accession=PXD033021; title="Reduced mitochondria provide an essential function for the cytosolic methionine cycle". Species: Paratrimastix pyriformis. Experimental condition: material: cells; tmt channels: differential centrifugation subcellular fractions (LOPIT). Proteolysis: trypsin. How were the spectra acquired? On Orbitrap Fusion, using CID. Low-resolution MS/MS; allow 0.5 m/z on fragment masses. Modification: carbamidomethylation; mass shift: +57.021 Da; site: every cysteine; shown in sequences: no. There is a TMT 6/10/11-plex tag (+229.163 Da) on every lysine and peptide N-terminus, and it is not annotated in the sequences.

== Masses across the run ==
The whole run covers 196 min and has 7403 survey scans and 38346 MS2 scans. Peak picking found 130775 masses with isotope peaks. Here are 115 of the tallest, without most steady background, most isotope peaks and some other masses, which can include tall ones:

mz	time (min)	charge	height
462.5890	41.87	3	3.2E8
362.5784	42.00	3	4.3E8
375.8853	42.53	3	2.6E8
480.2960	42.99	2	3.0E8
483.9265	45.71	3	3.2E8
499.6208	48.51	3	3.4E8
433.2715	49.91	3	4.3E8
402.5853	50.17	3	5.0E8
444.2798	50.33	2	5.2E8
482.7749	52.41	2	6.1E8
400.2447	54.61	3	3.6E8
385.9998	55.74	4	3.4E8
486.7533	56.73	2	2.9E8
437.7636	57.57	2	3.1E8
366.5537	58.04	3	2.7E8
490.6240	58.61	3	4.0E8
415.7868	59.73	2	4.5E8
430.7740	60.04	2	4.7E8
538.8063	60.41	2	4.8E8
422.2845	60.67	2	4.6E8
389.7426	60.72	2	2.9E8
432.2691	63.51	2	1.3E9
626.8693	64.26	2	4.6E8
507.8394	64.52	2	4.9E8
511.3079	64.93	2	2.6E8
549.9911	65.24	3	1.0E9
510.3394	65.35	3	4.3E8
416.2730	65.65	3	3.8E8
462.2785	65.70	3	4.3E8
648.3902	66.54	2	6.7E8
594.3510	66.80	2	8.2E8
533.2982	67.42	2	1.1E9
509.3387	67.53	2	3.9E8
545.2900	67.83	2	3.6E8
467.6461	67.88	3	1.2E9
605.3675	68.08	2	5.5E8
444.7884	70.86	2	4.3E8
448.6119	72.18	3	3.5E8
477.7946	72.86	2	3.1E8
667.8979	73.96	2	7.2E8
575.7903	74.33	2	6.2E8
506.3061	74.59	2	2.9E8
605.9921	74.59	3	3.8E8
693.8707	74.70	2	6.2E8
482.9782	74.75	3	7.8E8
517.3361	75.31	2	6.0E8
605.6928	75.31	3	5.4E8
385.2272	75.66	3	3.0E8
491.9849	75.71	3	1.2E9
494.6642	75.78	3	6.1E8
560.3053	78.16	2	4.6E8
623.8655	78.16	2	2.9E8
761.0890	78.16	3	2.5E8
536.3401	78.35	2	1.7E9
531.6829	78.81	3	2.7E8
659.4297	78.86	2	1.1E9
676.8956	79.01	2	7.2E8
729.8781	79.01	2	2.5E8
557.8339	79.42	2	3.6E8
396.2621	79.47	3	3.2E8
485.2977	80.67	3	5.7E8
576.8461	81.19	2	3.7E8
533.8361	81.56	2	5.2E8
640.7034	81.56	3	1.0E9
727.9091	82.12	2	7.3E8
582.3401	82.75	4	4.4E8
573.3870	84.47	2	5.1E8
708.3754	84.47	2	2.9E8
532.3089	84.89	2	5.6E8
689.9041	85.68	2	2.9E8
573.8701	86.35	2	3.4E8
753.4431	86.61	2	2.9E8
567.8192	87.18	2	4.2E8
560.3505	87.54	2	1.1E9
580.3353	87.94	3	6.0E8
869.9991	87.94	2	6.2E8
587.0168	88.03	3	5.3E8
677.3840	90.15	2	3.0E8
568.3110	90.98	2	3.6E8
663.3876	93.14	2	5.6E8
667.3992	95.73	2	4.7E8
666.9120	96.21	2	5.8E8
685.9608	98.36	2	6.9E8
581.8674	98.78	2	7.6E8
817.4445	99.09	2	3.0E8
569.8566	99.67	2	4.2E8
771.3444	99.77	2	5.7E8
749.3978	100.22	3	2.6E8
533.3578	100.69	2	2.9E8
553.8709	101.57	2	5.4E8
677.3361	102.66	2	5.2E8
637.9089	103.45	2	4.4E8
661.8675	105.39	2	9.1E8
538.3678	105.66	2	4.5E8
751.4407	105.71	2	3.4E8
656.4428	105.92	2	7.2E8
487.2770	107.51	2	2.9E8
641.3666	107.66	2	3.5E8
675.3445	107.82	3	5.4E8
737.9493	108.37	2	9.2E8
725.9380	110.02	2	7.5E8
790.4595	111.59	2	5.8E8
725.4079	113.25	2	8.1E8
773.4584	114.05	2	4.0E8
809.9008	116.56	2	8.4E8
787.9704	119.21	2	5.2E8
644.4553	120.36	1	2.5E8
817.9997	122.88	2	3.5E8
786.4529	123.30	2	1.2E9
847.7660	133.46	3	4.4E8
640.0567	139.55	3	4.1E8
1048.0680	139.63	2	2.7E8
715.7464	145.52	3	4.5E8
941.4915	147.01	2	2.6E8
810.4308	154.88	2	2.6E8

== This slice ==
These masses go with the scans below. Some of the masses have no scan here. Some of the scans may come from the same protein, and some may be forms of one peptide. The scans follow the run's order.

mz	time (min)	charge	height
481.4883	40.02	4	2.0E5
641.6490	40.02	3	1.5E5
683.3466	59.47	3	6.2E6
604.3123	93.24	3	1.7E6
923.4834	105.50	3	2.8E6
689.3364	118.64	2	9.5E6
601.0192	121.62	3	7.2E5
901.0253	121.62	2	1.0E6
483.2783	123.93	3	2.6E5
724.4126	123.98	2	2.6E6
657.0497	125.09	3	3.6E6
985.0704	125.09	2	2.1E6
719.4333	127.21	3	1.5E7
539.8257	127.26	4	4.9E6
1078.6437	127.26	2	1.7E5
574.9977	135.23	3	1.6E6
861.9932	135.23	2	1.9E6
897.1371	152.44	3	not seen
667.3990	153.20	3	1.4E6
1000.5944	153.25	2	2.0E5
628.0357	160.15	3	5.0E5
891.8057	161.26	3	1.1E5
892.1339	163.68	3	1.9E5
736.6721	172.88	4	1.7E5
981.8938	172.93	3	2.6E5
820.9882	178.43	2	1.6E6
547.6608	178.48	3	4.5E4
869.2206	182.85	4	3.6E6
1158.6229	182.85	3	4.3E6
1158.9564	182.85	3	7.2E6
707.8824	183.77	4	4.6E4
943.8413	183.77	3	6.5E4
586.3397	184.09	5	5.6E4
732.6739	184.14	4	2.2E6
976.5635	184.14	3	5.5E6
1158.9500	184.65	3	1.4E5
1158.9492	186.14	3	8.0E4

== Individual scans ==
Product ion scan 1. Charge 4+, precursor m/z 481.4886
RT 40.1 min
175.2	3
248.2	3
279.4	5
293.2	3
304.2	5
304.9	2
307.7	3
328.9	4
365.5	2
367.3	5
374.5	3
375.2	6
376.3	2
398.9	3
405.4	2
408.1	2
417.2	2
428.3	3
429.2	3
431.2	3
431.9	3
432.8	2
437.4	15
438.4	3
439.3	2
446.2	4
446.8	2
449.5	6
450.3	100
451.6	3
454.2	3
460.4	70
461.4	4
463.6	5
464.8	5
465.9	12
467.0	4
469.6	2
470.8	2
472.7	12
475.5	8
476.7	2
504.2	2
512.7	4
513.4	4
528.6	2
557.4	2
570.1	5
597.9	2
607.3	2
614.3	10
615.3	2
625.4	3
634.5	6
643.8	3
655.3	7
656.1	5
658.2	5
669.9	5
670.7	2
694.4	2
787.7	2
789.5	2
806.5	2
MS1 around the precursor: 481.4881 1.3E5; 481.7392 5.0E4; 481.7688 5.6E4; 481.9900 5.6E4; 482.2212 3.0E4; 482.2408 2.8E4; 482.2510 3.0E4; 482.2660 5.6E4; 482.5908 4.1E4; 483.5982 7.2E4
Putative peptide: HAFAQDGHTDPAAAER
Confidence: firm
Other contenders: nothing close
Protein: E3 ubiquitin-protein ligase HERC2 (PAPYR_6903, A0ABQ8UH86)
Fragment annotation:
* 175.2 = y1
* 304.2 = y2
* 367.3 = b1
* 375.2 = y3
* 376.3 = y3 iso1
* 428.3 = y4-H2O
* 437.4 = b10^3+
* 446.2 = y4
* 450.3 = b6^2+
* 475.5 = y9-H2O^2+
* 512.7 = y10^2+
* 597.9 = b9^2+
* 614.3 = y6
* 615.3 = y6 iso1
* 634.5 = y12^2+
* 655.3 = b10^2+
* 669.9 = y13^2+

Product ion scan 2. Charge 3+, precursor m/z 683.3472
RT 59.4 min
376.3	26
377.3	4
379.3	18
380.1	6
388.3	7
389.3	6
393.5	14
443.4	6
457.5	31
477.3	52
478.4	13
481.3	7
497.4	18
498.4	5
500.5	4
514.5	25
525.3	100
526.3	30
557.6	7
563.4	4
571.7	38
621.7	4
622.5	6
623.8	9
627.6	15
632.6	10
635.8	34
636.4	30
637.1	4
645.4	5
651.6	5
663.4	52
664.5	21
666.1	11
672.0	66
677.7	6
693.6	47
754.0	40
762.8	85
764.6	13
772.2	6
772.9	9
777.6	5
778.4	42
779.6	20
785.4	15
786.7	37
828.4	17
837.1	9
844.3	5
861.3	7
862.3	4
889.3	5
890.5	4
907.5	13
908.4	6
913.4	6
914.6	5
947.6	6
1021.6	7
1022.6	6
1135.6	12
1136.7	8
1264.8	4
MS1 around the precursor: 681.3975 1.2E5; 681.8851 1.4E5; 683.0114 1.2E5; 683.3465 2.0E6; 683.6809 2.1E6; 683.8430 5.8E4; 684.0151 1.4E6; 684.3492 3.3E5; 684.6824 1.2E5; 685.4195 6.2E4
Putative peptide: TGHPYQNNEDWTK
Confidence: firm
Other contenders: nothing close
Protein: E3 ubiquitin-protein ligase HERC2 (PAPYR_6903, A0ABQ8UH86)
Fragment annotation:
* 376.3 = y1
* 377.3 = y1 iso1
* 388.3 = b2
* 393.5 = b5^2+
* 457.5 = b6^2+
* 477.3 = y2
* 478.4 = y2 iso1
* 497.4 = a3
* 514.5 = b7^2+
* 525.3 = b3
* 526.3 = b3 iso1
* 571.7 = b8^2+
* 622.5 = b4
* 632.6 = y8^2+
* 635.8 = b9^2+
* 645.4 = y3-H2O
* 663.4 = y3
* 664.5 = y3 iso1
* 693.6 = b10^2+
* 762.8 = y10^2+
* 778.4 = y4
* 779.6 = y4 iso1
* 785.4 = b5
* 786.7 = b11^2+
* 828.4 = b12-NH3^2+ or b12-H2O^2+
* 837.1 = b12^2+
* 907.5 = y5
* 908.4 = y5 iso1
* 913.4 = b6
* 1021.6 = y6
* 1022.6 = y6 iso1
* 1135.6 = y7
* 1136.7 = y7 iso1

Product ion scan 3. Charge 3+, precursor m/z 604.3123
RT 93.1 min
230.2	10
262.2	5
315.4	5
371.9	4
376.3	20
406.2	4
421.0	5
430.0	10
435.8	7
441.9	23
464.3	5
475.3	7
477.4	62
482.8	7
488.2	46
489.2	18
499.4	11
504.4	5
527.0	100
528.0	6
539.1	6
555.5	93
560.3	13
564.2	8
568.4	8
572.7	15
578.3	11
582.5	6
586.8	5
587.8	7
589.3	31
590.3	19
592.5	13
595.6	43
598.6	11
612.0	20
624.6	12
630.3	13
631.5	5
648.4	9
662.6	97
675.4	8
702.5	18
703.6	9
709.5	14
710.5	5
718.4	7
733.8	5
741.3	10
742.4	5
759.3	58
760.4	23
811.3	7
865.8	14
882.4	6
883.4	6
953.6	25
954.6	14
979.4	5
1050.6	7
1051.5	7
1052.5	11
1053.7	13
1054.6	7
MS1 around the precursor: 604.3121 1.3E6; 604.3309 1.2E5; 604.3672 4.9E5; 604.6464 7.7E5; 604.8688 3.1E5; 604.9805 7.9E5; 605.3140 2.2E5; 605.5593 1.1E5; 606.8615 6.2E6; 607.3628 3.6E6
Putative peptide: GM[Oxidation]VDYAAVGLTPESR
Confidence: firm
Other contenders: nothing close
Protein: E3 ubiquitin-protein ligase HERC2 (PAPYR_6903, A0ABQ8UH86)
Fragment annotation:
* 262.2 = y2
* 430.0 = y8^2+
* 477.4 = b7^2+
* 488.2 = y4
* 489.2 = y4 iso1
* 527.0 = b8^2+
* 555.5 = b9^2+
* 582.5 = y11^2+
* 589.3 = y5
* 598.6 = precursor-H2O^3+
* 612.0 = b10^2+
* 630.3 = b4-H2O
* 648.4 = b4
* 662.6 = b11^2+
* 702.5 = y6
* 703.6 = y6 iso1
* 759.3 = y7
* 760.4 = y7 iso1
* 811.3 = b5
* 882.4 = b6
* 953.6 = b7
* 954.6 = b7 iso1
* 1052.5 = b8

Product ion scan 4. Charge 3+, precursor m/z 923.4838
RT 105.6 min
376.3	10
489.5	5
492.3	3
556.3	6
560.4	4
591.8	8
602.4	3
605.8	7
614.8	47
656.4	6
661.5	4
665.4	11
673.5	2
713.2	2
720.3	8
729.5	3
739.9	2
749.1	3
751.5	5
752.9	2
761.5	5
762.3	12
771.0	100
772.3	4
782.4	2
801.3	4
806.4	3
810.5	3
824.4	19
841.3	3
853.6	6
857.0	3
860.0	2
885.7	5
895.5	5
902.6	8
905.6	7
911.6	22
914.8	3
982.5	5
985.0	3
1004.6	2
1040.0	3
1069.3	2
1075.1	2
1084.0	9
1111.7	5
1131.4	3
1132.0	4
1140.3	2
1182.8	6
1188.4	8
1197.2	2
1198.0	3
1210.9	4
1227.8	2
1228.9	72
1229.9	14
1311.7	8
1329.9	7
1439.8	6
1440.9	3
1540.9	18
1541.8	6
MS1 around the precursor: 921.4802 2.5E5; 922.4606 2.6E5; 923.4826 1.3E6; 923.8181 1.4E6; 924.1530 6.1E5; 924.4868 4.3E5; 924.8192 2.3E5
Putative peptide: APTDPAAEEAEQTPNN[Deamidated]TQALLK
Confidence: tentative
Other contenders: APTDPAAEEAEQTPN[Deamidated]NTQALLK [tentative]
Positional isomers that this scan does not fully resolve.
Protein: E3 ubiquitin-protein ligase HERC2 (PAPYR_6903, A0ABQ8UH86)
Fragment annotation, taking the likeliest candidate:
* 376.3 = y1
* 489.5 = y2
* 614.8 = y9^2+ or b4
* 665.4 = y10^2+
* 673.5 = y4
* 720.3 = b12^2+
* 729.5 = y11^2+
* 762.3 = b13-H2O^2+
* 771.0 = b13^2+
* 853.6 = b7
* 902.6 = y6
* 982.5 = b8
* 1084.0 = b19^2+
* 1111.7 = b9
* 1182.8 = b10
* 1197.2 = b21^2+
* 1210.9 = y9-H2O
* 1228.9 = y9
* 1229.9 = y9 iso1
* 1311.7 = b11
* 1329.9 = y10
* 1439.8 = b12
* 1540.9 = b13
* 1541.8 = b13 iso1

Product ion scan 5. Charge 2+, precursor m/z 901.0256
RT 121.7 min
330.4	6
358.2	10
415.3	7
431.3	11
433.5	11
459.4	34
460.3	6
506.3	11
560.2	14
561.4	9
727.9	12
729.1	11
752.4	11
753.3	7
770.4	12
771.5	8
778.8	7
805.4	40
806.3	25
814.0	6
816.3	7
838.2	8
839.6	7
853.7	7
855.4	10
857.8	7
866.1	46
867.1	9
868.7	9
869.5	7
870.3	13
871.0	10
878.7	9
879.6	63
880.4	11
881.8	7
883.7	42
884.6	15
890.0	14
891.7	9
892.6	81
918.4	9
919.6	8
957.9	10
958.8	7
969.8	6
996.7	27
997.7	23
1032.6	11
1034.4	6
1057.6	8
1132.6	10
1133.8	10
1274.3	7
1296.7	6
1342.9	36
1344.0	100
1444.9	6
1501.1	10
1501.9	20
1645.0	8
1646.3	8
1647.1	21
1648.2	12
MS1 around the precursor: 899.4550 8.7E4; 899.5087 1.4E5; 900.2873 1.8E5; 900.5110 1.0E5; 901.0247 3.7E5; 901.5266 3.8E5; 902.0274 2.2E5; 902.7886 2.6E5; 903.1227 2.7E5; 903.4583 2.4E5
Putative peptide: AGTPLTLLPTTYPAR
Confidence: firm
Other contenders: nothing close
Protein: E3 ubiquitin-protein ligase HERC2 (PAPYR_6903, A0ABQ8UH86)
Fragment annotation:
* 330.4 = a2
* 358.2 = b2
* 431.3 = a3
* 459.4 = b3
* 460.3 = b3 iso1
* 506.3 = y4
* 752.4 = b6-H2O
* 770.4 = b6
* 805.4 = y7
* 806.3 = y7 iso1
* 883.7 = b7
* 884.6 = b7 iso1
* 918.4 = y8
* 996.7 = b8
* 1132.6 = y10
* 1342.9 = y12
* 1501.1 = y14

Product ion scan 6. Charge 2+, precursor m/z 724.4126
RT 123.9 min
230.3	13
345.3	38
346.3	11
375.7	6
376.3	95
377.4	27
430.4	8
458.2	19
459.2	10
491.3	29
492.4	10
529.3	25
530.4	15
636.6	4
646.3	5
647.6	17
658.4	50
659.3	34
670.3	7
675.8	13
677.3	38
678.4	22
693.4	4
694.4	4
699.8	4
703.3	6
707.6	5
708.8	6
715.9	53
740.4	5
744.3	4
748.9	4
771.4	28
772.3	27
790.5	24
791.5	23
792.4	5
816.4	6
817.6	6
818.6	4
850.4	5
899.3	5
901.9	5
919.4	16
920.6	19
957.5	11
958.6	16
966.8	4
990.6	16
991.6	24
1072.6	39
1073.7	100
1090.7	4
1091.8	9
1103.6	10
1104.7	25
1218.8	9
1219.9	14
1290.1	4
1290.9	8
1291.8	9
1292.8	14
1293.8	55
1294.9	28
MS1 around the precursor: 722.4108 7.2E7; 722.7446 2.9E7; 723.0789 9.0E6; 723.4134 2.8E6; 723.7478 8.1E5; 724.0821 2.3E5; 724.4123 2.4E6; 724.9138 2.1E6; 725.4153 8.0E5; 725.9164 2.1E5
Putative peptide: DLAELWDK
Confidence: firm
Other contenders: nothing close
Protein: E3 ubiquitin-protein ligase HERC2 (PAPYR_6903, A0ABQ8UH86)
Fragment annotation:
* 345.3 = b1
* 376.3 = y1
* 377.4 = y1 iso1
* 430.4 = a2
* 458.2 = b2
* 491.3 = y2
* 492.4 = y2 iso1
* 529.3 = b3
* 658.4 = b4
* 677.3 = y3
* 678.4 = y3 iso1
* 771.4 = b5
* 790.5 = y4
* 919.4 = y5
* 957.5 = b6
* 990.6 = y6
* 1072.6 = b7
* 1103.6 = y7

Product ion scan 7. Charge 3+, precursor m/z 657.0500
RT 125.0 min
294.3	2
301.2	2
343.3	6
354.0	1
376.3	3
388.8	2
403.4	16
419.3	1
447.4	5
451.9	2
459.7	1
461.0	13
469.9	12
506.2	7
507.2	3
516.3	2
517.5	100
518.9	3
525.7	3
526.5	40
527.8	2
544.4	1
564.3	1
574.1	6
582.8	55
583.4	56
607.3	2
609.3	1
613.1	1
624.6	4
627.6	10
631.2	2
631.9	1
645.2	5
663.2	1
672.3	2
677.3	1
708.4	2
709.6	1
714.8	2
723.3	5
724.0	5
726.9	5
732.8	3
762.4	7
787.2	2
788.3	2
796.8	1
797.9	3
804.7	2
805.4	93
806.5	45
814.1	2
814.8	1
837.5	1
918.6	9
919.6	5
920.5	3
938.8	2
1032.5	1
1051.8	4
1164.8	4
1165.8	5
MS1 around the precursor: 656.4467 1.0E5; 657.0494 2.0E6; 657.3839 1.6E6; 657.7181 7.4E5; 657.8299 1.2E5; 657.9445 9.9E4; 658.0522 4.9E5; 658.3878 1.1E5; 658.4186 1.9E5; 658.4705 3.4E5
Compared with scan 5, the neutral mass is about 168.09 Da heavier. Shared peaks include scan 5's y4, y7 and y8. Shifted by that mass: scan 5's b3 to 627.6 (b5 here), b7 to 1051.8 (b9 here), b8 to 1164.8 (b10 here).
Putative peptide: APAGTPLTLLPTTYPAR
Confidence: firm
Other contenders: nothing close
Protein: E3 ubiquitin-protein ligase HERC2 (PAPYR_6903, A0ABQ8UH86)
Fragment annotation:
* 343.3 = y3
* 403.4 = y7^2+
* 461.0 = b8-H2O^2+
* 469.9 = b8^2+
* 506.2 = y4
* 516.3 = y9^2+
* 517.5 = b9-H2O^2+
* 526.5 = b9^2+ or b4
* 574.1 = b10-H2O^2+
* 582.8 = b10^2+
* 607.3 = y5
* 627.6 = b5
* 805.4 = y7
* 806.5 = y7 iso1
* 918.6 = y8
* 919.6 = y8 iso1
* 1051.8 = b9
* 1164.8 = b10

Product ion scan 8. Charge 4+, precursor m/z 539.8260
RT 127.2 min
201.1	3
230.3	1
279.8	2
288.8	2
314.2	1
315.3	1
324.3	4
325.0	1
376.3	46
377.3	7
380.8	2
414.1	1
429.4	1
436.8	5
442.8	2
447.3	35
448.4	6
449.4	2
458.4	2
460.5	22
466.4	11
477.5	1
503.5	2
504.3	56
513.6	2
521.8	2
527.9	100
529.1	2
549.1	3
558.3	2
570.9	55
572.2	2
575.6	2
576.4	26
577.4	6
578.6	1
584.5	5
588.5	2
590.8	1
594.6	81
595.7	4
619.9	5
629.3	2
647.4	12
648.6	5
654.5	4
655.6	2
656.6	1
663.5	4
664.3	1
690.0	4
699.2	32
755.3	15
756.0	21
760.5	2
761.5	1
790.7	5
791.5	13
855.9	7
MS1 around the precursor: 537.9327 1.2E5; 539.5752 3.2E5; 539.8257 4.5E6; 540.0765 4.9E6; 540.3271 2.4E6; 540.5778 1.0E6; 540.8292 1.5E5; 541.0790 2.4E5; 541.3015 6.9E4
Putative peptide: RGEVLLQAAASALAEAK
Confidence: firm
Other contenders: nothing close
Protein: E3 ubiquitin-protein ligase HERC2 (PAPYR_6903, A0ABQ8UH86)
Fragment annotation:
* 288.8 = y3^2+
* 324.3 = y4^2+
* 376.3 = y1
* 377.3 = y1 iso1
* 447.3 = y2
* 448.4 = y2 iso1
* 549.1 = b8^2+
* 576.4 = y3
* 577.4 = y3 iso1
* 584.5 = b9^2+
* 619.9 = b10^2+
* 647.4 = y4
* 663.5 = b11^2+
* 699.2 = b12^2+
* 755.3 = b13^2+

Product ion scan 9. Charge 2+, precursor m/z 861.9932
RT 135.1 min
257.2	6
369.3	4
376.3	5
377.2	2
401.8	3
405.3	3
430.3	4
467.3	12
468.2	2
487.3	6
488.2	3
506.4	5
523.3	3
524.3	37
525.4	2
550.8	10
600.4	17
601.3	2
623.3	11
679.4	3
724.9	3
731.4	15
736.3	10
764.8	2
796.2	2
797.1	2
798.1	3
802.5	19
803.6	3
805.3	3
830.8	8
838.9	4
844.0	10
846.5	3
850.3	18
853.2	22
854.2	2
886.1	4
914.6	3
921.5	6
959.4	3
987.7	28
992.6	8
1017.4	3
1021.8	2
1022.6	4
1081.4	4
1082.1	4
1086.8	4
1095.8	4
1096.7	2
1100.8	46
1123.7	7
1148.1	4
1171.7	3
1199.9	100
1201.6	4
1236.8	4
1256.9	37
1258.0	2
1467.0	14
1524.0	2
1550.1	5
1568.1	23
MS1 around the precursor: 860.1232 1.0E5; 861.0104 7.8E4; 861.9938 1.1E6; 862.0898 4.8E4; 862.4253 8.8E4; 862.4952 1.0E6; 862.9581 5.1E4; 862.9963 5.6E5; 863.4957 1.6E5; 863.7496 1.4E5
Putative peptide: GSLLMAGQLVGPLTH
Confidence: firm
Other contenders: nothing close
Protein: E3 ubiquitin-protein ligase HERC2 (PAPYR_6903, A0ABQ8UH86)
Fragment annotation:
* 257.2 = y2
* 467.3 = y4
* 468.2 = y4 iso1
* 487.3 = b3
* 506.4 = y5-H2O
* 524.3 = y5
* 525.4 = y5 iso1
* 600.4 = b4
* 601.3 = b4 iso1
* 623.3 = y6
* 731.4 = b5
* 736.3 = y7
* 802.5 = b6
* 803.6 = b6 iso1
* 846.5 = y8-H2O
* 853.2 = precursor-H2O^2+
* 921.5 = y9
* 987.7 = b8
* 992.6 = y10
* 1100.8 = b9
* 1123.7 = y11
* 1171.7 = a10
* 1199.9 = b10
* 1236.8 = y12
* 1256.9 = b11
* 1258.0 = b11 iso1
* 1467.0 = b13
* 1550.1 = b14-H2O
* 1568.1 = b14

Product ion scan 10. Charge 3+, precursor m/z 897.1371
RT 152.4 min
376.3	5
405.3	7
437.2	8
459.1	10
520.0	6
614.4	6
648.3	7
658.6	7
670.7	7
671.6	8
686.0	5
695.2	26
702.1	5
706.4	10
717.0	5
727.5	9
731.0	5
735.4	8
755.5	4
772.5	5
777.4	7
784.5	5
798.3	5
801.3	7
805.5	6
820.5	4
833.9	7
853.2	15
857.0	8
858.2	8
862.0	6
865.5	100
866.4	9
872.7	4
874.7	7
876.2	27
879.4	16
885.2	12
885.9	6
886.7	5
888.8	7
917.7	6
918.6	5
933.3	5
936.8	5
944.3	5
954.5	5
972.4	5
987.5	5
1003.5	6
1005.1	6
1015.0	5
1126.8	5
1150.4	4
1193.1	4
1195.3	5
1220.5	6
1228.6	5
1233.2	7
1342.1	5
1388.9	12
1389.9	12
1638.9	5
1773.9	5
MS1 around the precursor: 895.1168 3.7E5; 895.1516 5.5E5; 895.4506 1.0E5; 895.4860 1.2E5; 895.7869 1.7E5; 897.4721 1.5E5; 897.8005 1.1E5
Putative peptide: TEGMPLLQQILM[Oxidation]GDPNTDGGK
Confidence: tentative
Other contenders: TEGM[Oxidation]PLLQQILMGDPNTDGGK [speculative]
Positional isomers that this scan does not fully resolve.
Protein: E3 ubiquitin-protein ligase HERC2 (PAPYR_6903, A0ABQ8UH86)
Fragment annotation, taking the likeliest candidate:
* 376.3 = y1
* 459.1 = y7^2+
* 648.3 = b4
* 706.4 = y5
* 727.5 = b11^2+ or b5-H2O
* 858.2 = b6
* 917.7 = y7

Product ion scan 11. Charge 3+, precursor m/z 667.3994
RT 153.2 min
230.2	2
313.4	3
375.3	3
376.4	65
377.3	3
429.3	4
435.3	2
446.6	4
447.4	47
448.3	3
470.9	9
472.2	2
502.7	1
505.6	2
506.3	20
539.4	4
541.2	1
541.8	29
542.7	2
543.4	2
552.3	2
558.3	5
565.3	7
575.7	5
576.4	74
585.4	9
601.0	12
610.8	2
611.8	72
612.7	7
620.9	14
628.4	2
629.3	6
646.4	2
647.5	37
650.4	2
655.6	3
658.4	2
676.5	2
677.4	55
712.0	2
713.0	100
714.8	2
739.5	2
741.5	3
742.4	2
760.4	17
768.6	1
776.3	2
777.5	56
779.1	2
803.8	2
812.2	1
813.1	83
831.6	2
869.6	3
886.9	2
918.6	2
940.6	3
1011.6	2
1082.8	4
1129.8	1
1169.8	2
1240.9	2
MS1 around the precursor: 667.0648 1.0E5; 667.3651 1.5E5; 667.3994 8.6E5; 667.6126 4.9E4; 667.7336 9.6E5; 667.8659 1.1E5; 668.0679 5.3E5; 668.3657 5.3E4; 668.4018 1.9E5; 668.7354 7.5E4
Against scan 8, this peptide measures about 156.10 Da lighter. Shared peaks include that scan's y1, y2, y3 and y4. Shifted by that mass, divided by the ion's charge: that scan's b8^2+ to 470.9 (b7^2+ here), b9^2+ to 506.3 (b8^2+ here), b10^2+ to 541.8 (b9^2+ here), b11^2+ to 585.4 (b10^2+ here), b12^2+ to 620.9 (b11^2+ here).
Putative peptide: GEVLLQAAASALAEAK
Confidence: firm
Other contenders: nothing close
Protein: E3 ubiquitin-protein ligase HERC2 (PAPYR_6903, A0ABQ8UH86)
Fragment annotation:
* 376.4 = y1
* 377.3 = y1 iso1
* 429.3 = y2-H2O
* 447.4 = y2
* 448.3 = y2 iso1
* 470.9 = b7^2+
* 506.3 = b8^2+
* 541.8 = b9^2+
* 576.4 = y3
* 585.4 = b10^2+
* 611.8 = b11-H2O^2+
* 620.9 = b11^2+
* 628.4 = b4
* 647.5 = y4
* 677.4 = b12^2+
* 713.0 = b13^2+
* 741.5 = b5
* 742.4 = b5 iso1
* 760.4 = y5
* 777.5 = b14^2+
* 813.1 = b15^2+
* 831.6 = y6
* 869.6 = b6
* 918.6 = y7
* 940.6 = b7
* 1082.8 = b9
* 1169.8 = b10
* 1240.9 = b11

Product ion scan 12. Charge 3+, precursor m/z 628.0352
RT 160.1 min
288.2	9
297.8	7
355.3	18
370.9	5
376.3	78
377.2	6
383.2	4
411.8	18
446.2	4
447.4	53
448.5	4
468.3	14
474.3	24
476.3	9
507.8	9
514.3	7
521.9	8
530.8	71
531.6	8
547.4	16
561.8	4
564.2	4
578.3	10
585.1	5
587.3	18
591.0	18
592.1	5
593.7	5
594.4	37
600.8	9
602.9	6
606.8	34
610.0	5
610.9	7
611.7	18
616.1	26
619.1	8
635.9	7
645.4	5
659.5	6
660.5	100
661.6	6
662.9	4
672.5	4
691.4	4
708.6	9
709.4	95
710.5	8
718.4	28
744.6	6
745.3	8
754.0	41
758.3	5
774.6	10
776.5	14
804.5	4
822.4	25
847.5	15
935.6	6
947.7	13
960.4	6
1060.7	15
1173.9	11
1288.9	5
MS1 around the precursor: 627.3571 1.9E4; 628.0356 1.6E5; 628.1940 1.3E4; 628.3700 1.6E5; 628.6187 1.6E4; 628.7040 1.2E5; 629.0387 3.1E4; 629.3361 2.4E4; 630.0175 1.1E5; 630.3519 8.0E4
Putative peptide: FVALPW[Trp->Kynurenin]LLDM[Oxidation]AK
Confidence: good
Other contenders: nothing close
Protein: E3 ubiquitin-protein ligase HERC2 (PAPYR_6903, A0ABQ8UH86)
Fragment annotation:
* 297.8 = y3^2+
* 355.3 = y4^2+
* 376.3 = y1
* 411.8 = y5^2+
* 447.4 = y2
* 448.5 = y2 iso1
* 468.3 = y6^2+
* 474.3 = b6^2+
* 476.3 = b2
* 521.9 = b7-H2O^2+
* 530.8 = b7^2+
* 547.4 = b3
* 578.3 = b8-H2O^2+
* 587.3 = b8^2+
* 594.4 = y3
* 602.9 = y8-H2O^2+
* 611.7 = y8^2+
* 635.9 = b9-H2O^2+
* 659.5 = y9-H2O^2+
* 660.5 = b4
* 661.6 = b4 iso1
* 691.4 = y4-H2O
* 709.4 = y4
* 710.5 = y4 iso1
* 718.4 = b10^2+
* 744.6 = y11-H2O^2+
* 745.3 = b11-H2O^2+ or y11-NH3^2+
* 804.5 = y5-H2O
* 822.4 = y5
* 935.6 = y6
* 947.7 = b6
* 1060.7 = b7
* 1173.9 = b8
* 1288.9 = b9

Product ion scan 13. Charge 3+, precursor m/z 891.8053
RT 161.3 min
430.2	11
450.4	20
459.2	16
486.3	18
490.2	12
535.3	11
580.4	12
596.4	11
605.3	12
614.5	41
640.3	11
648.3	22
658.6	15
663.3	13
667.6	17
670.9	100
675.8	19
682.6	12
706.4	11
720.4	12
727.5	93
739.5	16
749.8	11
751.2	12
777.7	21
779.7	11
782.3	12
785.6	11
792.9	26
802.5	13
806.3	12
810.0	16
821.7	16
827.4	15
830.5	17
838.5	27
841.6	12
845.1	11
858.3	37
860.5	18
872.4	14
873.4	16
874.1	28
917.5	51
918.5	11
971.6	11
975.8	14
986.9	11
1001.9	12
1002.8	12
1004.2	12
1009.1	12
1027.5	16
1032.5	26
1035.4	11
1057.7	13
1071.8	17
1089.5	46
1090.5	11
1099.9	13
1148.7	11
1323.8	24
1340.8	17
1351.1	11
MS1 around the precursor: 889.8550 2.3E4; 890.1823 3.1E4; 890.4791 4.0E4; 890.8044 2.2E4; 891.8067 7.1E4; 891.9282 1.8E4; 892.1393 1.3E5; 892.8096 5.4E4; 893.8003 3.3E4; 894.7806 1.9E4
Putative peptide: TEGMPLLQQILMGDPNTDGGK
Confidence: firm
Other contenders: nothing close
Protein: E3 ubiquitin-protein ligase HERC2 (PAPYR_6903, A0ABQ8UH86)
Fragment annotation:
* 459.2 = y7^2+
* 490.2 = y3
* 605.3 = y4
* 614.5 = b9^2+
* 648.3 = b4
* 667.6 = y11^2+
* 670.9 = b10^2+
* 706.4 = y5
* 727.5 = b11^2+
* 792.9 = b12^2+
* 802.5 = y6-H2O
* 821.7 = b13^2+
* 830.5 = a6
* 858.3 = b6
* 917.5 = y7
* 918.5 = y7 iso1
* 971.6 = b7
* 1032.5 = y8
* 1089.5 = y9
* 1090.5 = y9 iso1
* 1340.8 = b10

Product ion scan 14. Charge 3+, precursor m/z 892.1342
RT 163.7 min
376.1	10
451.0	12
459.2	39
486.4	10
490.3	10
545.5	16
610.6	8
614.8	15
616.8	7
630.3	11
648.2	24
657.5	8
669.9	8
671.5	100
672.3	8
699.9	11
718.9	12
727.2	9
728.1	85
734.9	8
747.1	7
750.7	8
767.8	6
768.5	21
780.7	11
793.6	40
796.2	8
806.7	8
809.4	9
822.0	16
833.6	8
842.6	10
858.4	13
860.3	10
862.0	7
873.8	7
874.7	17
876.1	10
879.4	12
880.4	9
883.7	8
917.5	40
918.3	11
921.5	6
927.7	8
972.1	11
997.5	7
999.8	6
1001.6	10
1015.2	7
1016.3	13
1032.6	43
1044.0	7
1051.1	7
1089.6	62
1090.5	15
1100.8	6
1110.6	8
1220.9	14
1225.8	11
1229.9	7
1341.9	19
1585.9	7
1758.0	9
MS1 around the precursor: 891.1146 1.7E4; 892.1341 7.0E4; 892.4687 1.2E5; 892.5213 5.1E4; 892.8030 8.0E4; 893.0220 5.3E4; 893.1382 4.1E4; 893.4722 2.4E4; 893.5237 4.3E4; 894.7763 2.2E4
Against scan 13, this peptide measures about 0.99 Da heavier. Shared peaks include scan 13's b4, b6, b13^2+, y3, y7, y7^2+, y8 and y9.
Putative peptide: TEGMPLLQ[Deamidated]QILMGDPNTDGGK
Confidence: fair
Other contenders: TEGMPLLQQ[Deamidated]ILMGDPNTDGGK [speculative]
Positional isomers that this scan does not fully resolve.
Protein: E3 ubiquitin-protein ligase HERC2 (PAPYR_6903, A0ABQ8UH86)
Fragment annotation, taking the likeliest candidate:
* 376.1 = y1
* 459.2 = y7^2+
* 486.4 = b7^2+
* 490.3 = y3
* 545.5 = y9^2+
* 630.3 = b4-H2O
* 648.2 = b4
* 671.5 = b10^2+
* 718.9 = b11-H2O^2+
* 728.1 = b11^2+
* 793.6 = b12^2+
* 822.0 = b13^2+
* 858.4 = b6
* 879.4 = b14^2+
* 917.5 = y7
* 1032.6 = y8
* 1089.6 = y9
* 1090.5 = y9 iso1
* 1100.8 = b8
* 1341.9 = b10
* 1585.9 = b12
* 1758.0 = b14

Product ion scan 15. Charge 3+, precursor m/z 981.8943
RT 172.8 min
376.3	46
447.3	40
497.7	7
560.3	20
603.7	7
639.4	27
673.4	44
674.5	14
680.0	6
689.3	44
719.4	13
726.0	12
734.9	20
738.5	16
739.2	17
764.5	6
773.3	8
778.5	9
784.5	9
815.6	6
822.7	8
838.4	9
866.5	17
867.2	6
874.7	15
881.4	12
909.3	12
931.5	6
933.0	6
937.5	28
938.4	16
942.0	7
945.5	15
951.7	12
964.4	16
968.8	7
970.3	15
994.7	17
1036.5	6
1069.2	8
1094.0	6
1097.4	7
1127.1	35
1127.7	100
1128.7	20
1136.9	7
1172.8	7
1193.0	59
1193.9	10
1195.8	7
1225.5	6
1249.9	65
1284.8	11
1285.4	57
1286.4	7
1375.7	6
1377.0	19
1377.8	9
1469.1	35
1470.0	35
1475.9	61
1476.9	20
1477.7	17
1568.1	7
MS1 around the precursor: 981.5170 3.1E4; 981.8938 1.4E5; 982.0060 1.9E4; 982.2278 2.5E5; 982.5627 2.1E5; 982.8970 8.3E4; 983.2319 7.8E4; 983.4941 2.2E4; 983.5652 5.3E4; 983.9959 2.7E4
Putative peptide: LSM[Oxidation]AAFAGPDAVVPAQDLATVLLAK
Confidence: good
Other contenders: nothing close
Protein: E3 ubiquitin-protein ligase HERC2 (PAPYR_6903, A0ABQ8UH86)
Fragment annotation:
* 376.3 = y1
* 447.3 = y2
* 560.3 = y3
* 639.4 = b11^2+
* 673.4 = y4
* 674.5 = y4 iso1
* 680.0 = b12-H2O^2+
* 689.3 = b12^2+
* 719.4 = b5
* 726.0 = y12-H2O^2+
* 734.9 = y12^2+
* 738.5 = b13^2+
* 784.5 = y13^2+
* 822.7 = b15^2+
* 838.4 = a6
* 866.5 = b6
* 937.5 = b7
* 938.4 = b7 iso1
* 994.7 = b8
* 1127.1 = b21-H2O^2+
* 1172.8 = y9
* 1193.0 = b22^2+
* 1284.8 = b24^2+
* 1469.1 = y12
* 1470.0 = y12 iso1
* 1475.9 = b13
* 1476.9 = b13 iso1
* 1568.1 = y13

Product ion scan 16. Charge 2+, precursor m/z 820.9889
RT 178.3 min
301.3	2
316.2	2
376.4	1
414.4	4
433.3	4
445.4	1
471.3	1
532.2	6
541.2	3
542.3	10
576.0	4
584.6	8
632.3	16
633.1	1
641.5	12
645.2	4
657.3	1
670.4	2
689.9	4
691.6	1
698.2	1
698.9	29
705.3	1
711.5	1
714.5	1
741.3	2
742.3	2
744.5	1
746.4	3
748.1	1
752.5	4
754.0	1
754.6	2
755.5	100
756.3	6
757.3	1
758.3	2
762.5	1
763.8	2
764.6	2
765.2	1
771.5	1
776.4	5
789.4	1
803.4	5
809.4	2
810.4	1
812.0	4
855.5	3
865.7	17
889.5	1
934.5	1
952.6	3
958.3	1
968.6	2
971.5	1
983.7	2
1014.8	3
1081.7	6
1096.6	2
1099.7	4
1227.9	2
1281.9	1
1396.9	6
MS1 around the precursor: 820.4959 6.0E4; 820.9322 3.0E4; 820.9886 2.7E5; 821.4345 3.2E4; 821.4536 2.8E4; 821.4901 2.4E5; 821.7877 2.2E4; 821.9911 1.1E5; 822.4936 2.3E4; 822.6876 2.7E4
Putative peptide: AIGAPLISESIDIL
Confidence: firm
Other contenders: nothing close
Protein: E3 ubiquitin-protein ligase HERC2 (PAPYR_6903, A0ABQ8UH86)
Fragment annotation:
* 414.4 = b2
* 542.3 = b4
* 752.5 = b6
* 758.3 = y7-H2O
* 776.4 = y7
* 812.0 = precursor-H2O^2+
* 865.7 = b7
* 952.6 = b8
* 1099.7 = y10
* 1396.9 = b12

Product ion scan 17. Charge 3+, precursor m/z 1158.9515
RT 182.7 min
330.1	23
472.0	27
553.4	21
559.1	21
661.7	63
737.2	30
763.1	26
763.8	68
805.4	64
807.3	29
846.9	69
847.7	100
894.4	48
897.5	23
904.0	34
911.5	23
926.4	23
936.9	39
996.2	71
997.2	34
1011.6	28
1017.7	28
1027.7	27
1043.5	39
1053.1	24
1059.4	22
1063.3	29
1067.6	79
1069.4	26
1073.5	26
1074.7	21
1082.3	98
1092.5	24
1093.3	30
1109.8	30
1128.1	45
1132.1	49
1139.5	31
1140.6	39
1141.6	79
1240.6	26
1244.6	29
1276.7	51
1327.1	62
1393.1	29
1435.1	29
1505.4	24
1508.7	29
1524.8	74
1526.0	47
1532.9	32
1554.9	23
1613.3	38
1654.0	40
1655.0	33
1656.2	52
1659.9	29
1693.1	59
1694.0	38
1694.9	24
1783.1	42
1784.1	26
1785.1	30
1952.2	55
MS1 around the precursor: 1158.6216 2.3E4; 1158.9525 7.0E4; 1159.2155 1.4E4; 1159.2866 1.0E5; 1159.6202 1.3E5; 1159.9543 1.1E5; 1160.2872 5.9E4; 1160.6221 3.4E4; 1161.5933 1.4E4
Putative peptide: LLLN[Deamidated]QIAAGTLDAEEPAPSSLSTFLQNFQR
Confidence: tentative
Other contenders: LLLNQ[Deamidated]IAAGTLDAEEPAPSSLSTFLQNFQR [speculative]
Positional isomers that this scan does not fully resolve.
Protein: E3 ubiquitin-protein ligase HERC2 (PAPYR_6903, A0ABQ8UH86), if the peptide is right
Fragment annotation, taking the likeliest candidate:
* 763.1 = y13^2+ or b13^2+
* 805.4 = y6
* 846.9 = y15^2+
* 911.5 = y16^2+
* 1011.6 = y18^2+
* 1067.6 = b8
* 1069.4 = y19^2+
* 1140.6 = y9
* 1524.8 = y13
* 1526.0 = y13 iso1
* 1654.0 = b14
* 1655.0 = b14 iso1
* 1693.1 = y15
* 1694.0 = y15 iso1
* 1783.1 = b15
* 1784.1 = b15 iso1

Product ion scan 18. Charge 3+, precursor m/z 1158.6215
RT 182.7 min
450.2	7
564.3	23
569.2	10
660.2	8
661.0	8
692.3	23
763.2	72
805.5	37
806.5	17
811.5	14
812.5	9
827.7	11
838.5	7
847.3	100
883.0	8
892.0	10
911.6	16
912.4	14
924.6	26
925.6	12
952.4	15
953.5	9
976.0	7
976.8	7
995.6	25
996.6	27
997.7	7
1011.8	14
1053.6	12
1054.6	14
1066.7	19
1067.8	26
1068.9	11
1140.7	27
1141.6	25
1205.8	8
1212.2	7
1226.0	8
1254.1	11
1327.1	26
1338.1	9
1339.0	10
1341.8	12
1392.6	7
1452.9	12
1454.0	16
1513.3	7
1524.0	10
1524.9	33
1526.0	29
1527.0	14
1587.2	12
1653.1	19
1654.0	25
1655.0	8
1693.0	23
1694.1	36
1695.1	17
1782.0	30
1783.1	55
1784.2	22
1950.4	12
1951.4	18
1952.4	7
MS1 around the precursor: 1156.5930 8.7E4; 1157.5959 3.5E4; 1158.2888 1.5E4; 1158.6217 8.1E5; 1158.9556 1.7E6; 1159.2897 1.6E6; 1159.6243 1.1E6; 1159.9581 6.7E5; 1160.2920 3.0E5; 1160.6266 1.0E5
Putative peptide: LLLNQIAAGTLDAEEPAPSSLSTFLQNFQR
Confidence: firm
Other contenders: nothing close
Protein: E3 ubiquitin-protein ligase HERC2 (PAPYR_6903, A0ABQ8UH86)
Fragment annotation:
* 450.2 = y3
* 564.3 = y4
* 692.3 = y5
* 763.2 = y13^2+
* 805.5 = y6
* 806.5 = y6 iso1
* 811.5 = b5
* 812.5 = b5 iso1
* 847.3 = y15^2+
* 911.6 = y16^2+
* 924.6 = b6
* 925.6 = b6 iso1
* 952.4 = y7
* 953.5 = y7 iso1
* 976.0 = y17^2+
* 995.6 = b7
* 1011.8 = y18^2+
* 1053.6 = y8
* 1066.7 = b8
* 1067.8 = b19^2+
* 1140.7 = y9
* 1338.1 = b11
* 1452.9 = b12
* 1524.0 = b13
* 1524.9 = y13
* 1526.0 = y13 iso1
* 1653.1 = b14
* 1693.0 = y15
* 1782.0 = b15

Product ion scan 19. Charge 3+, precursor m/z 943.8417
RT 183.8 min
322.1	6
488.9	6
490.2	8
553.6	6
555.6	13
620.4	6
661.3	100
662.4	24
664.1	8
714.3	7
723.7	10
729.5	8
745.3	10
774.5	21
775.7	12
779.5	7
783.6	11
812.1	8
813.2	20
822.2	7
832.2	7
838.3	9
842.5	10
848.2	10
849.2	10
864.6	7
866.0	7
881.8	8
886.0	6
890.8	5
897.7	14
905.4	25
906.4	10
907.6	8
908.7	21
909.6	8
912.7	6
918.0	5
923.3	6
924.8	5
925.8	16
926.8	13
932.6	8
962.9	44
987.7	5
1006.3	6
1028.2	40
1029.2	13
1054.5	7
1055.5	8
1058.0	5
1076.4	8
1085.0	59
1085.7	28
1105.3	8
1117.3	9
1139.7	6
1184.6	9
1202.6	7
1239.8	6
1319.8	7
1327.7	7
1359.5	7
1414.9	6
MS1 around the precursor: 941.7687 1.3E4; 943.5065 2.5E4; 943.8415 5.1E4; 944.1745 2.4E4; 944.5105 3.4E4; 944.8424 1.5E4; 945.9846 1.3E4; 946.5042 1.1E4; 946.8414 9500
Putative peptide: LMSSMLSM[Oxidation]LSGQIADIMLPSTK at M+1
Confidence: tentative
Other contenders: LM[Oxidation]SSMLSMLSGQIADIMLPSTK at M+1 [speculative]; LMSSM[Oxidation]LSMLSGQIADIMLPSTK at M+1 [speculative]
Positional isomers that this scan does not fully resolve.
Protein: E3 ubiquitin-protein ligase HERC2 (PAPYR_6903, A0ABQ8UH86)
Fragment annotation, taking the likeliest candidate:
* 661.3 = y4
* 662.4 = y4 iso1
* 723.7 = y11^2+
* 774.5 = y5
* 779.5 = b5
* 813.2 = b13^2+
* 905.4 = y6
* 906.4 = y6 iso1
* 925.8 = y15^2+
* 962.9 = b16^2+
* 1028.2 = b17^2+
* 1085.0 = b18^2+

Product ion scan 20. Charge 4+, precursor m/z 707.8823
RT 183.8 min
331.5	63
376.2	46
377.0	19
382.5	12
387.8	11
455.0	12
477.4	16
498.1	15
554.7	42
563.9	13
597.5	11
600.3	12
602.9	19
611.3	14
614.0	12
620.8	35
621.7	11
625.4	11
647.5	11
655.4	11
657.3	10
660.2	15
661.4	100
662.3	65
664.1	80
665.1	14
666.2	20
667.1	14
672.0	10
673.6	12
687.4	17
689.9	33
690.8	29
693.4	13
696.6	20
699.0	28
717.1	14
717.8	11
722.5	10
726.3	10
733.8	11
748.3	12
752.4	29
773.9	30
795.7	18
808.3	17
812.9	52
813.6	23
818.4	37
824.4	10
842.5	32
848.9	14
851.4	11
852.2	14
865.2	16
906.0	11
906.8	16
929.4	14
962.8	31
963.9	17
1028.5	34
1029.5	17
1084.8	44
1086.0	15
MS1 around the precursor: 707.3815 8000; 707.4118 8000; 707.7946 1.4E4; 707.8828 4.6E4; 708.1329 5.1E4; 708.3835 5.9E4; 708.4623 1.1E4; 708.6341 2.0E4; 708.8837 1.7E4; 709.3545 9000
Putative peptide: LM[Oxidation]SSMLSMLSGQIADIMLPSTK
Confidence: tentative
Other contenders: LMSSM[Oxidation]LSMLSGQIADIMLPSTK [tentative]; LMSSMLSM[Oxidation]LSGQIADIMLPSTK [speculative]
Positional isomers that this scan does not fully resolve.
Protein: E3 ubiquitin-protein ligase HERC2 (PAPYR_6903, A0ABQ8UH86)
Fragment annotation, taking the likeliest candidate:
* 331.5 = y4^2+
* 376.2 = y1
* 387.8 = y5^2+
* 477.4 = y2
* 602.9 = y9^2+
* 661.4 = y4
* 664.1 = b4 or b10^2+
* 795.7 = y13^2+
* 812.9 = b13^2+
* 852.2 = y14^2+
* 906.0 = b15^2+
* 962.8 = b16^2+
* 1028.5 = b17^2+
* 1084.8 = b18^2+

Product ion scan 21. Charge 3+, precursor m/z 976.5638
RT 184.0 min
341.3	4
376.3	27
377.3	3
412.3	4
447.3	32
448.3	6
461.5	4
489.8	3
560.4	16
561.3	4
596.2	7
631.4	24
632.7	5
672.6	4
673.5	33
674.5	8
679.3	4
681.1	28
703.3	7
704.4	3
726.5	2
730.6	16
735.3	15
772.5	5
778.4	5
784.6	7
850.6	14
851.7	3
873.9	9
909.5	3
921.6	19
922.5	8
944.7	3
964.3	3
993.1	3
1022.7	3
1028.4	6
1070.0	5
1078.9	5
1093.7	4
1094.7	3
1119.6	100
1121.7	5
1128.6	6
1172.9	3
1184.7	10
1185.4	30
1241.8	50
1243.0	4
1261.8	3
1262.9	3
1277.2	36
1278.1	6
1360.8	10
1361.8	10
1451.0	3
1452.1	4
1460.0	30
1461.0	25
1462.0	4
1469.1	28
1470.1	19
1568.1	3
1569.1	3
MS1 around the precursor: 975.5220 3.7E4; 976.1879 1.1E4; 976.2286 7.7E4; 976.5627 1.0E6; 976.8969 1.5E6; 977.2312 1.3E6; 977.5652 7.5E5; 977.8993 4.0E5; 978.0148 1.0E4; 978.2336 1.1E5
Compared with scan 15, this peptide measures about 15.99 Da lighter. The peaks in common include that scan's y2, y3, y4, y9, y12, y12^2+, y13 and y13^2+. Shifted by that mass, divided by the ion's charge: scan 15's b5 to 703.3, b6 to 850.6, b7 to 921.6, b11^2+ to 631.4, b12^2+ to 681.1.
Putative peptide: LSMAAFAGPDAVVPAQDLATVLLAK
Confidence: firm
Other contenders: nothing close
Protein: E3 ubiquitin-protein ligase HERC2 (PAPYR_6903, A0ABQ8UH86)
Fragment annotation:
* 376.3 = y1
* 377.3 = y1 iso1
* 412.3 = b2-H2O
* 447.3 = y2
* 448.3 = y2 iso1
* 560.4 = y3
* 631.4 = b11^2+
* 673.5 = y4
* 674.5 = y4 iso1
* 681.1 = b12^2+
* 703.3 = b5
* 704.4 = b5 iso1
* 730.6 = b13^2+
* 735.3 = y12^2+
* 772.5 = y5
* 784.6 = y13^2+
* 850.6 = b6
* 851.7 = b6 iso1
* 921.6 = b7
* 922.5 = b7 iso1
* 944.7 = y7
* 1172.9 = y9
* 1184.7 = b22^2+ or y22^2+
* 1261.8 = b11
* 1262.9 = b11 iso1
* 1360.8 = b12
* 1361.8 = b12 iso1
* 1460.0 = b13
* 1461.0 = b13 iso1
* 1469.1 = y12
* 1470.1 = y12 iso1
* 1568.1 = y13

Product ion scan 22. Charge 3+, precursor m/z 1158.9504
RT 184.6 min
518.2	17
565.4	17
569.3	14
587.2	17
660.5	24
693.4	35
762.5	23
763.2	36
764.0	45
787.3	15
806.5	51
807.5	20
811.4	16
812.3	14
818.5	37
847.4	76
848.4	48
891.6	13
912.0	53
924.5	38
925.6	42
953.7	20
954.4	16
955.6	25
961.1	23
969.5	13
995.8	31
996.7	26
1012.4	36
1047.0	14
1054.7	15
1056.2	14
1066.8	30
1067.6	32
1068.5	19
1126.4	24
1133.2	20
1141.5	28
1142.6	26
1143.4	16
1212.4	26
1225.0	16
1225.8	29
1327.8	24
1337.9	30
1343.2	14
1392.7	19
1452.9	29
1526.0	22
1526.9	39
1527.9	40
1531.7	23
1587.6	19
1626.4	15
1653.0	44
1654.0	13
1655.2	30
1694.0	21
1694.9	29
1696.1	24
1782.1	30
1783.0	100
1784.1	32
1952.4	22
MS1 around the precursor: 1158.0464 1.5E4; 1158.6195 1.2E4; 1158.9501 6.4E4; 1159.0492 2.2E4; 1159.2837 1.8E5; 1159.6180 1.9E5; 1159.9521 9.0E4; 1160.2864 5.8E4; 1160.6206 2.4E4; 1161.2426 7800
Putative peptide: LLLNQIAAGTLDAEEPAPSSLSTFLQNFQ[Deamidated]R
Confidence: tentative
Other contenders: LLLNQIAAGTLDAEEPAPSSLSTFLQN[Deamidated]FQR [speculative]; LLLNQIAAGTLDAEEPAPSSLSTFLQ[Deamidated]NFQR [speculative]
Positional isomers that this scan does not fully resolve.
Protein: E3 ubiquitin-protein ligase HERC2 (PAPYR_6903, A0ABQ8UH86)
Fragment annotation, taking the likeliest candidate:
* 565.4 = y4
* 693.4 = y5
* 762.5 = b13^2+
* 806.5 = y6
* 807.5 = y6 iso1
* 847.4 = y15^2+
* 891.6 = b15^2+
* 912.0 = y16^2+
* 995.8 = b7
* 1012.4 = y18^2+
* 1054.7 = y8
* 1066.8 = b8
* 1067.6 = b19^2+
* 1126.4 = y20^2+
* 1337.9 = b11
* 1452.9 = b12
* 1653.0 = b14
* 1654.0 = b14 iso1
* 1694.0 = y15
* 1782.1 = b15

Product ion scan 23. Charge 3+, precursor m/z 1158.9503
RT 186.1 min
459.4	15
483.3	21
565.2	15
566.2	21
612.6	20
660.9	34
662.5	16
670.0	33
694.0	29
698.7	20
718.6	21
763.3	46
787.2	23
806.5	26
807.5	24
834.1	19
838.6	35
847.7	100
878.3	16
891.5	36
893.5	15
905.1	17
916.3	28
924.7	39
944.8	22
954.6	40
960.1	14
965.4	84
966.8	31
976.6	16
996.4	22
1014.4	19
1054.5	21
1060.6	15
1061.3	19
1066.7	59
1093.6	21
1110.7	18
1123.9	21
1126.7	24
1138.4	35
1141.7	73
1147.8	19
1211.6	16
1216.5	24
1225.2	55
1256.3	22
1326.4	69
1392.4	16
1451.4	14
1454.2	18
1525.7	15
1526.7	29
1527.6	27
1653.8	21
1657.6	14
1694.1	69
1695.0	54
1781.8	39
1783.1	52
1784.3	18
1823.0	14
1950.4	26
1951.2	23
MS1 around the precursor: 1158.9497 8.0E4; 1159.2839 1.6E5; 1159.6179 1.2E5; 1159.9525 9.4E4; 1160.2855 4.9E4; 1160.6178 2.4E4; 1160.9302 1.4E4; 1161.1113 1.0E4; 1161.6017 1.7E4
Putative peptide: LLLNQIAAGTLDAEEPAPSSLSTFLQN[Deamidated]FQR
Confidence: tentative
Other contenders: LLLNQIAAGTLDAEEPAPSSLSTFLQNFQ[Deamidated]R [speculative]; LLLNQIAAGTLDAEEPAPSSLSTFLQ[Deamidated]NFQR [speculative]
Positional isomers that this scan does not fully resolve.
Protein: E3 ubiquitin-protein ligase HERC2 (PAPYR_6903, A0ABQ8UH86)
Fragment annotation, taking the likeliest candidate:
* 565.2 = y4
* 806.5 = y6
* 847.7 = y15^2+
* 891.5 = b15^2+
* 924.7 = b6
* 966.8 = b17-H2O^2+
* 976.6 = y17^2+
* 1054.5 = y8
* 1060.6 = y19-H2O^2+
* 1066.7 = b8
* 1123.9 = b9
* 1141.7 = y9
* 1211.6 = b22^2+
* 1326.4 = b24-H2O^2+
* 1454.2 = y27^2+
* 1525.7 = y13
* 1694.1 = y15
* 1695.0 = y15 iso1
* 1823.0 = y16
* 1950.4 = b17
* 1951.2 = b17 iso1

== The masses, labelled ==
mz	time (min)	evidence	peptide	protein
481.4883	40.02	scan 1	HAFAQDGHTDPAAAER	E3 ubiquitin-protein ligase HERC2 (A0ABQ8UH86)
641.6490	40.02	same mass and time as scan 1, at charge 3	HAFAQDGHTDPAAAER	E3 ubiquitin-protein ligase HERC2 (A0ABQ8UH86)
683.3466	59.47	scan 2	TGHPYQNNEDWTK	E3 ubiquitin-protein ligase HERC2 (A0ABQ8UH86)
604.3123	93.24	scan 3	GM[Oxidation]VDYAAVGLTPESR	E3 ubiquitin-protein ligase HERC2 (A0ABQ8UH86)
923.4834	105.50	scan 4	APTDPAAEEAEQTPNN[Deamidated]TQALLK (site uncertain)	E3 ubiquitin-protein ligase HERC2 (A0ABQ8UH86)
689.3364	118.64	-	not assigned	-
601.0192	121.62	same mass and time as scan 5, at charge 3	AGTPLTLLPTTYPAR	E3 ubiquitin-protein ligase HERC2 (A0ABQ8UH86)
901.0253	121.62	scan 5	AGTPLTLLPTTYPAR	E3 ubiquitin-protein ligase HERC2 (A0ABQ8UH86)
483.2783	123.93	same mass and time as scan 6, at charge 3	DLAELWDK	E3 ubiquitin-protein ligase HERC2 (A0ABQ8UH86)
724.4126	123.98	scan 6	DLAELWDK	E3 ubiquitin-protein ligase HERC2 (A0ABQ8UH86)
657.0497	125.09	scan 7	APAGTPLTLLPTTYPAR	E3 ubiquitin-protein ligase HERC2 (A0ABQ8UH86)
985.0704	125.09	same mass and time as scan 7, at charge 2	APAGTPLTLLPTTYPAR	E3 ubiquitin-protein ligase HERC2 (A0ABQ8UH86)
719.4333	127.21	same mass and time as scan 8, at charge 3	RGEVLLQAAASALAEAK	E3 ubiquitin-protein ligase HERC2 (A0ABQ8UH86)
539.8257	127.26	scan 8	RGEVLLQAAASALAEAK	E3 ubiquitin-protein ligase HERC2 (A0ABQ8UH86)
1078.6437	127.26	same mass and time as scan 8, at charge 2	RGEVLLQAAASALAEAK	E3 ubiquitin-protein ligase HERC2 (A0ABQ8UH86)
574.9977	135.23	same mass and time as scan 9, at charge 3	GSLLMAGQLVGPLTH	E3 ubiquitin-protein ligase HERC2 (A0ABQ8UH86)
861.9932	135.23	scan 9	GSLLMAGQLVGPLTH	E3 ubiquitin-protein ligase HERC2 (A0ABQ8UH86)
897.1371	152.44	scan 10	TEGMPLLQQILM[Oxidation]GDPNTDGGK (site uncertain)	E3 ubiquitin-protein ligase HERC2 (A0ABQ8UH86)
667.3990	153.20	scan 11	GEVLLQAAASALAEAK	E3 ubiquitin-protein ligase HERC2 (A0ABQ8UH86)
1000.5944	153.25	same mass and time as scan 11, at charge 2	GEVLLQAAASALAEAK	E3 ubiquitin-protein ligase HERC2 (A0ABQ8UH86)
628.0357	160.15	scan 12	FVALPW[Trp->Kynurenin]LLDM[Oxidation]AK	E3 ubiquitin-protein ligase HERC2 (A0ABQ8UH86)
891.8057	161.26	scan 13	TEGMPLLQQILMGDPNTDGGK	E3 ubiquitin-protein ligase HERC2 (A0ABQ8UH86)
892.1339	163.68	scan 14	TEGMPLLQ[Deamidated]QILMGDPNTDGGK (site uncertain)	E3 ubiquitin-protein ligase HERC2 (A0ABQ8UH86)
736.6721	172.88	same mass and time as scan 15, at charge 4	LSM[Oxidation]AAFAGPDAVVPAQDLATVLLAK	E3 ubiquitin-protein ligase HERC2 (A0ABQ8UH86)
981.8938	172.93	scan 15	LSM[Oxidation]AAFAGPDAVVPAQDLATVLLAK	E3 ubiquitin-protein ligase HERC2 (A0ABQ8UH86)
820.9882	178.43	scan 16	AIGAPLISESIDIL	E3 ubiquitin-protein ligase HERC2 (A0ABQ8UH86)
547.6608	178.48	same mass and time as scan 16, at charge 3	AIGAPLISESIDIL	E3 ubiquitin-protein ligase HERC2 (A0ABQ8UH86)
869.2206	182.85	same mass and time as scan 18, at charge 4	LLLNQIAAGTLDAEEPAPSSLSTFLQNFQR	E3 ubiquitin-protein ligase HERC2 (A0ABQ8UH86)
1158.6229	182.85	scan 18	LLLNQIAAGTLDAEEPAPSSLSTFLQNFQR	E3 ubiquitin-protein ligase HERC2 (A0ABQ8UH86)
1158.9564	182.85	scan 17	LLLN[Deamidated]QIAAGTLDAEEPAPSSLSTFLQNFQR (only a guess)	E3 ubiquitin-protein ligase HERC2 (A0ABQ8UH86), if the peptide is right
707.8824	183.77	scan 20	LM[Oxidation]SSMLSMLSGQIADIMLPSTK (site uncertain)	E3 ubiquitin-protein ligase HERC2 (A0ABQ8UH86)
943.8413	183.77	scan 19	LMSSMLSM[Oxidation]LSGQIADIMLPSTK at M+1 (site uncertain)	E3 ubiquitin-protein ligase HERC2 (A0ABQ8UH86)
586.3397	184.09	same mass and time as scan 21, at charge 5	LSMAAFAGPDAVVPAQDLATVLLAK	E3 ubiquitin-protein ligase HERC2 (A0ABQ8UH86)
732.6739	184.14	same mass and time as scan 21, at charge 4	LSMAAFAGPDAVVPAQDLATVLLAK	E3 ubiquitin-protein ligase HERC2 (A0ABQ8UH86)
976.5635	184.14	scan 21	LSMAAFAGPDAVVPAQDLATVLLAK	E3 ubiquitin-protein ligase HERC2 (A0ABQ8UH86)
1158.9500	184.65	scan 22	LLLNQIAAGTLDAEEPAPSSLSTFLQNFQ[Deamidated]R (site uncertain)	E3 ubiquitin-protein ligase HERC2 (A0ABQ8UH86)
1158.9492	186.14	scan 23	LLLNQIAAGTLDAEEPAPSSLSTFLQN[Deamidated]FQR (site uncertain)	E3 ubiquitin-protein ligase HERC2 (A0ABQ8UH86)

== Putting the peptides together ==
- Scans 1, 2, 3, 4, 5, 6, 7, 8, 9, 10, 11, 12, 13, 14, 15, 16, 18, 19, 20, 21, 22 and 23: 16 peptides of E3 ubiquitin-protein ligase HERC2 (PAPYR_6903, A0ABQ8UH86). These scans cover residues 143-167, 252-266, 290-303, 333-348, 355-376, 415-422, 433-462, 473-511, 533-549, 588-602, 642-654, 742-753 and 886-906 of its 4214 residues. Scan 17 may belong here too.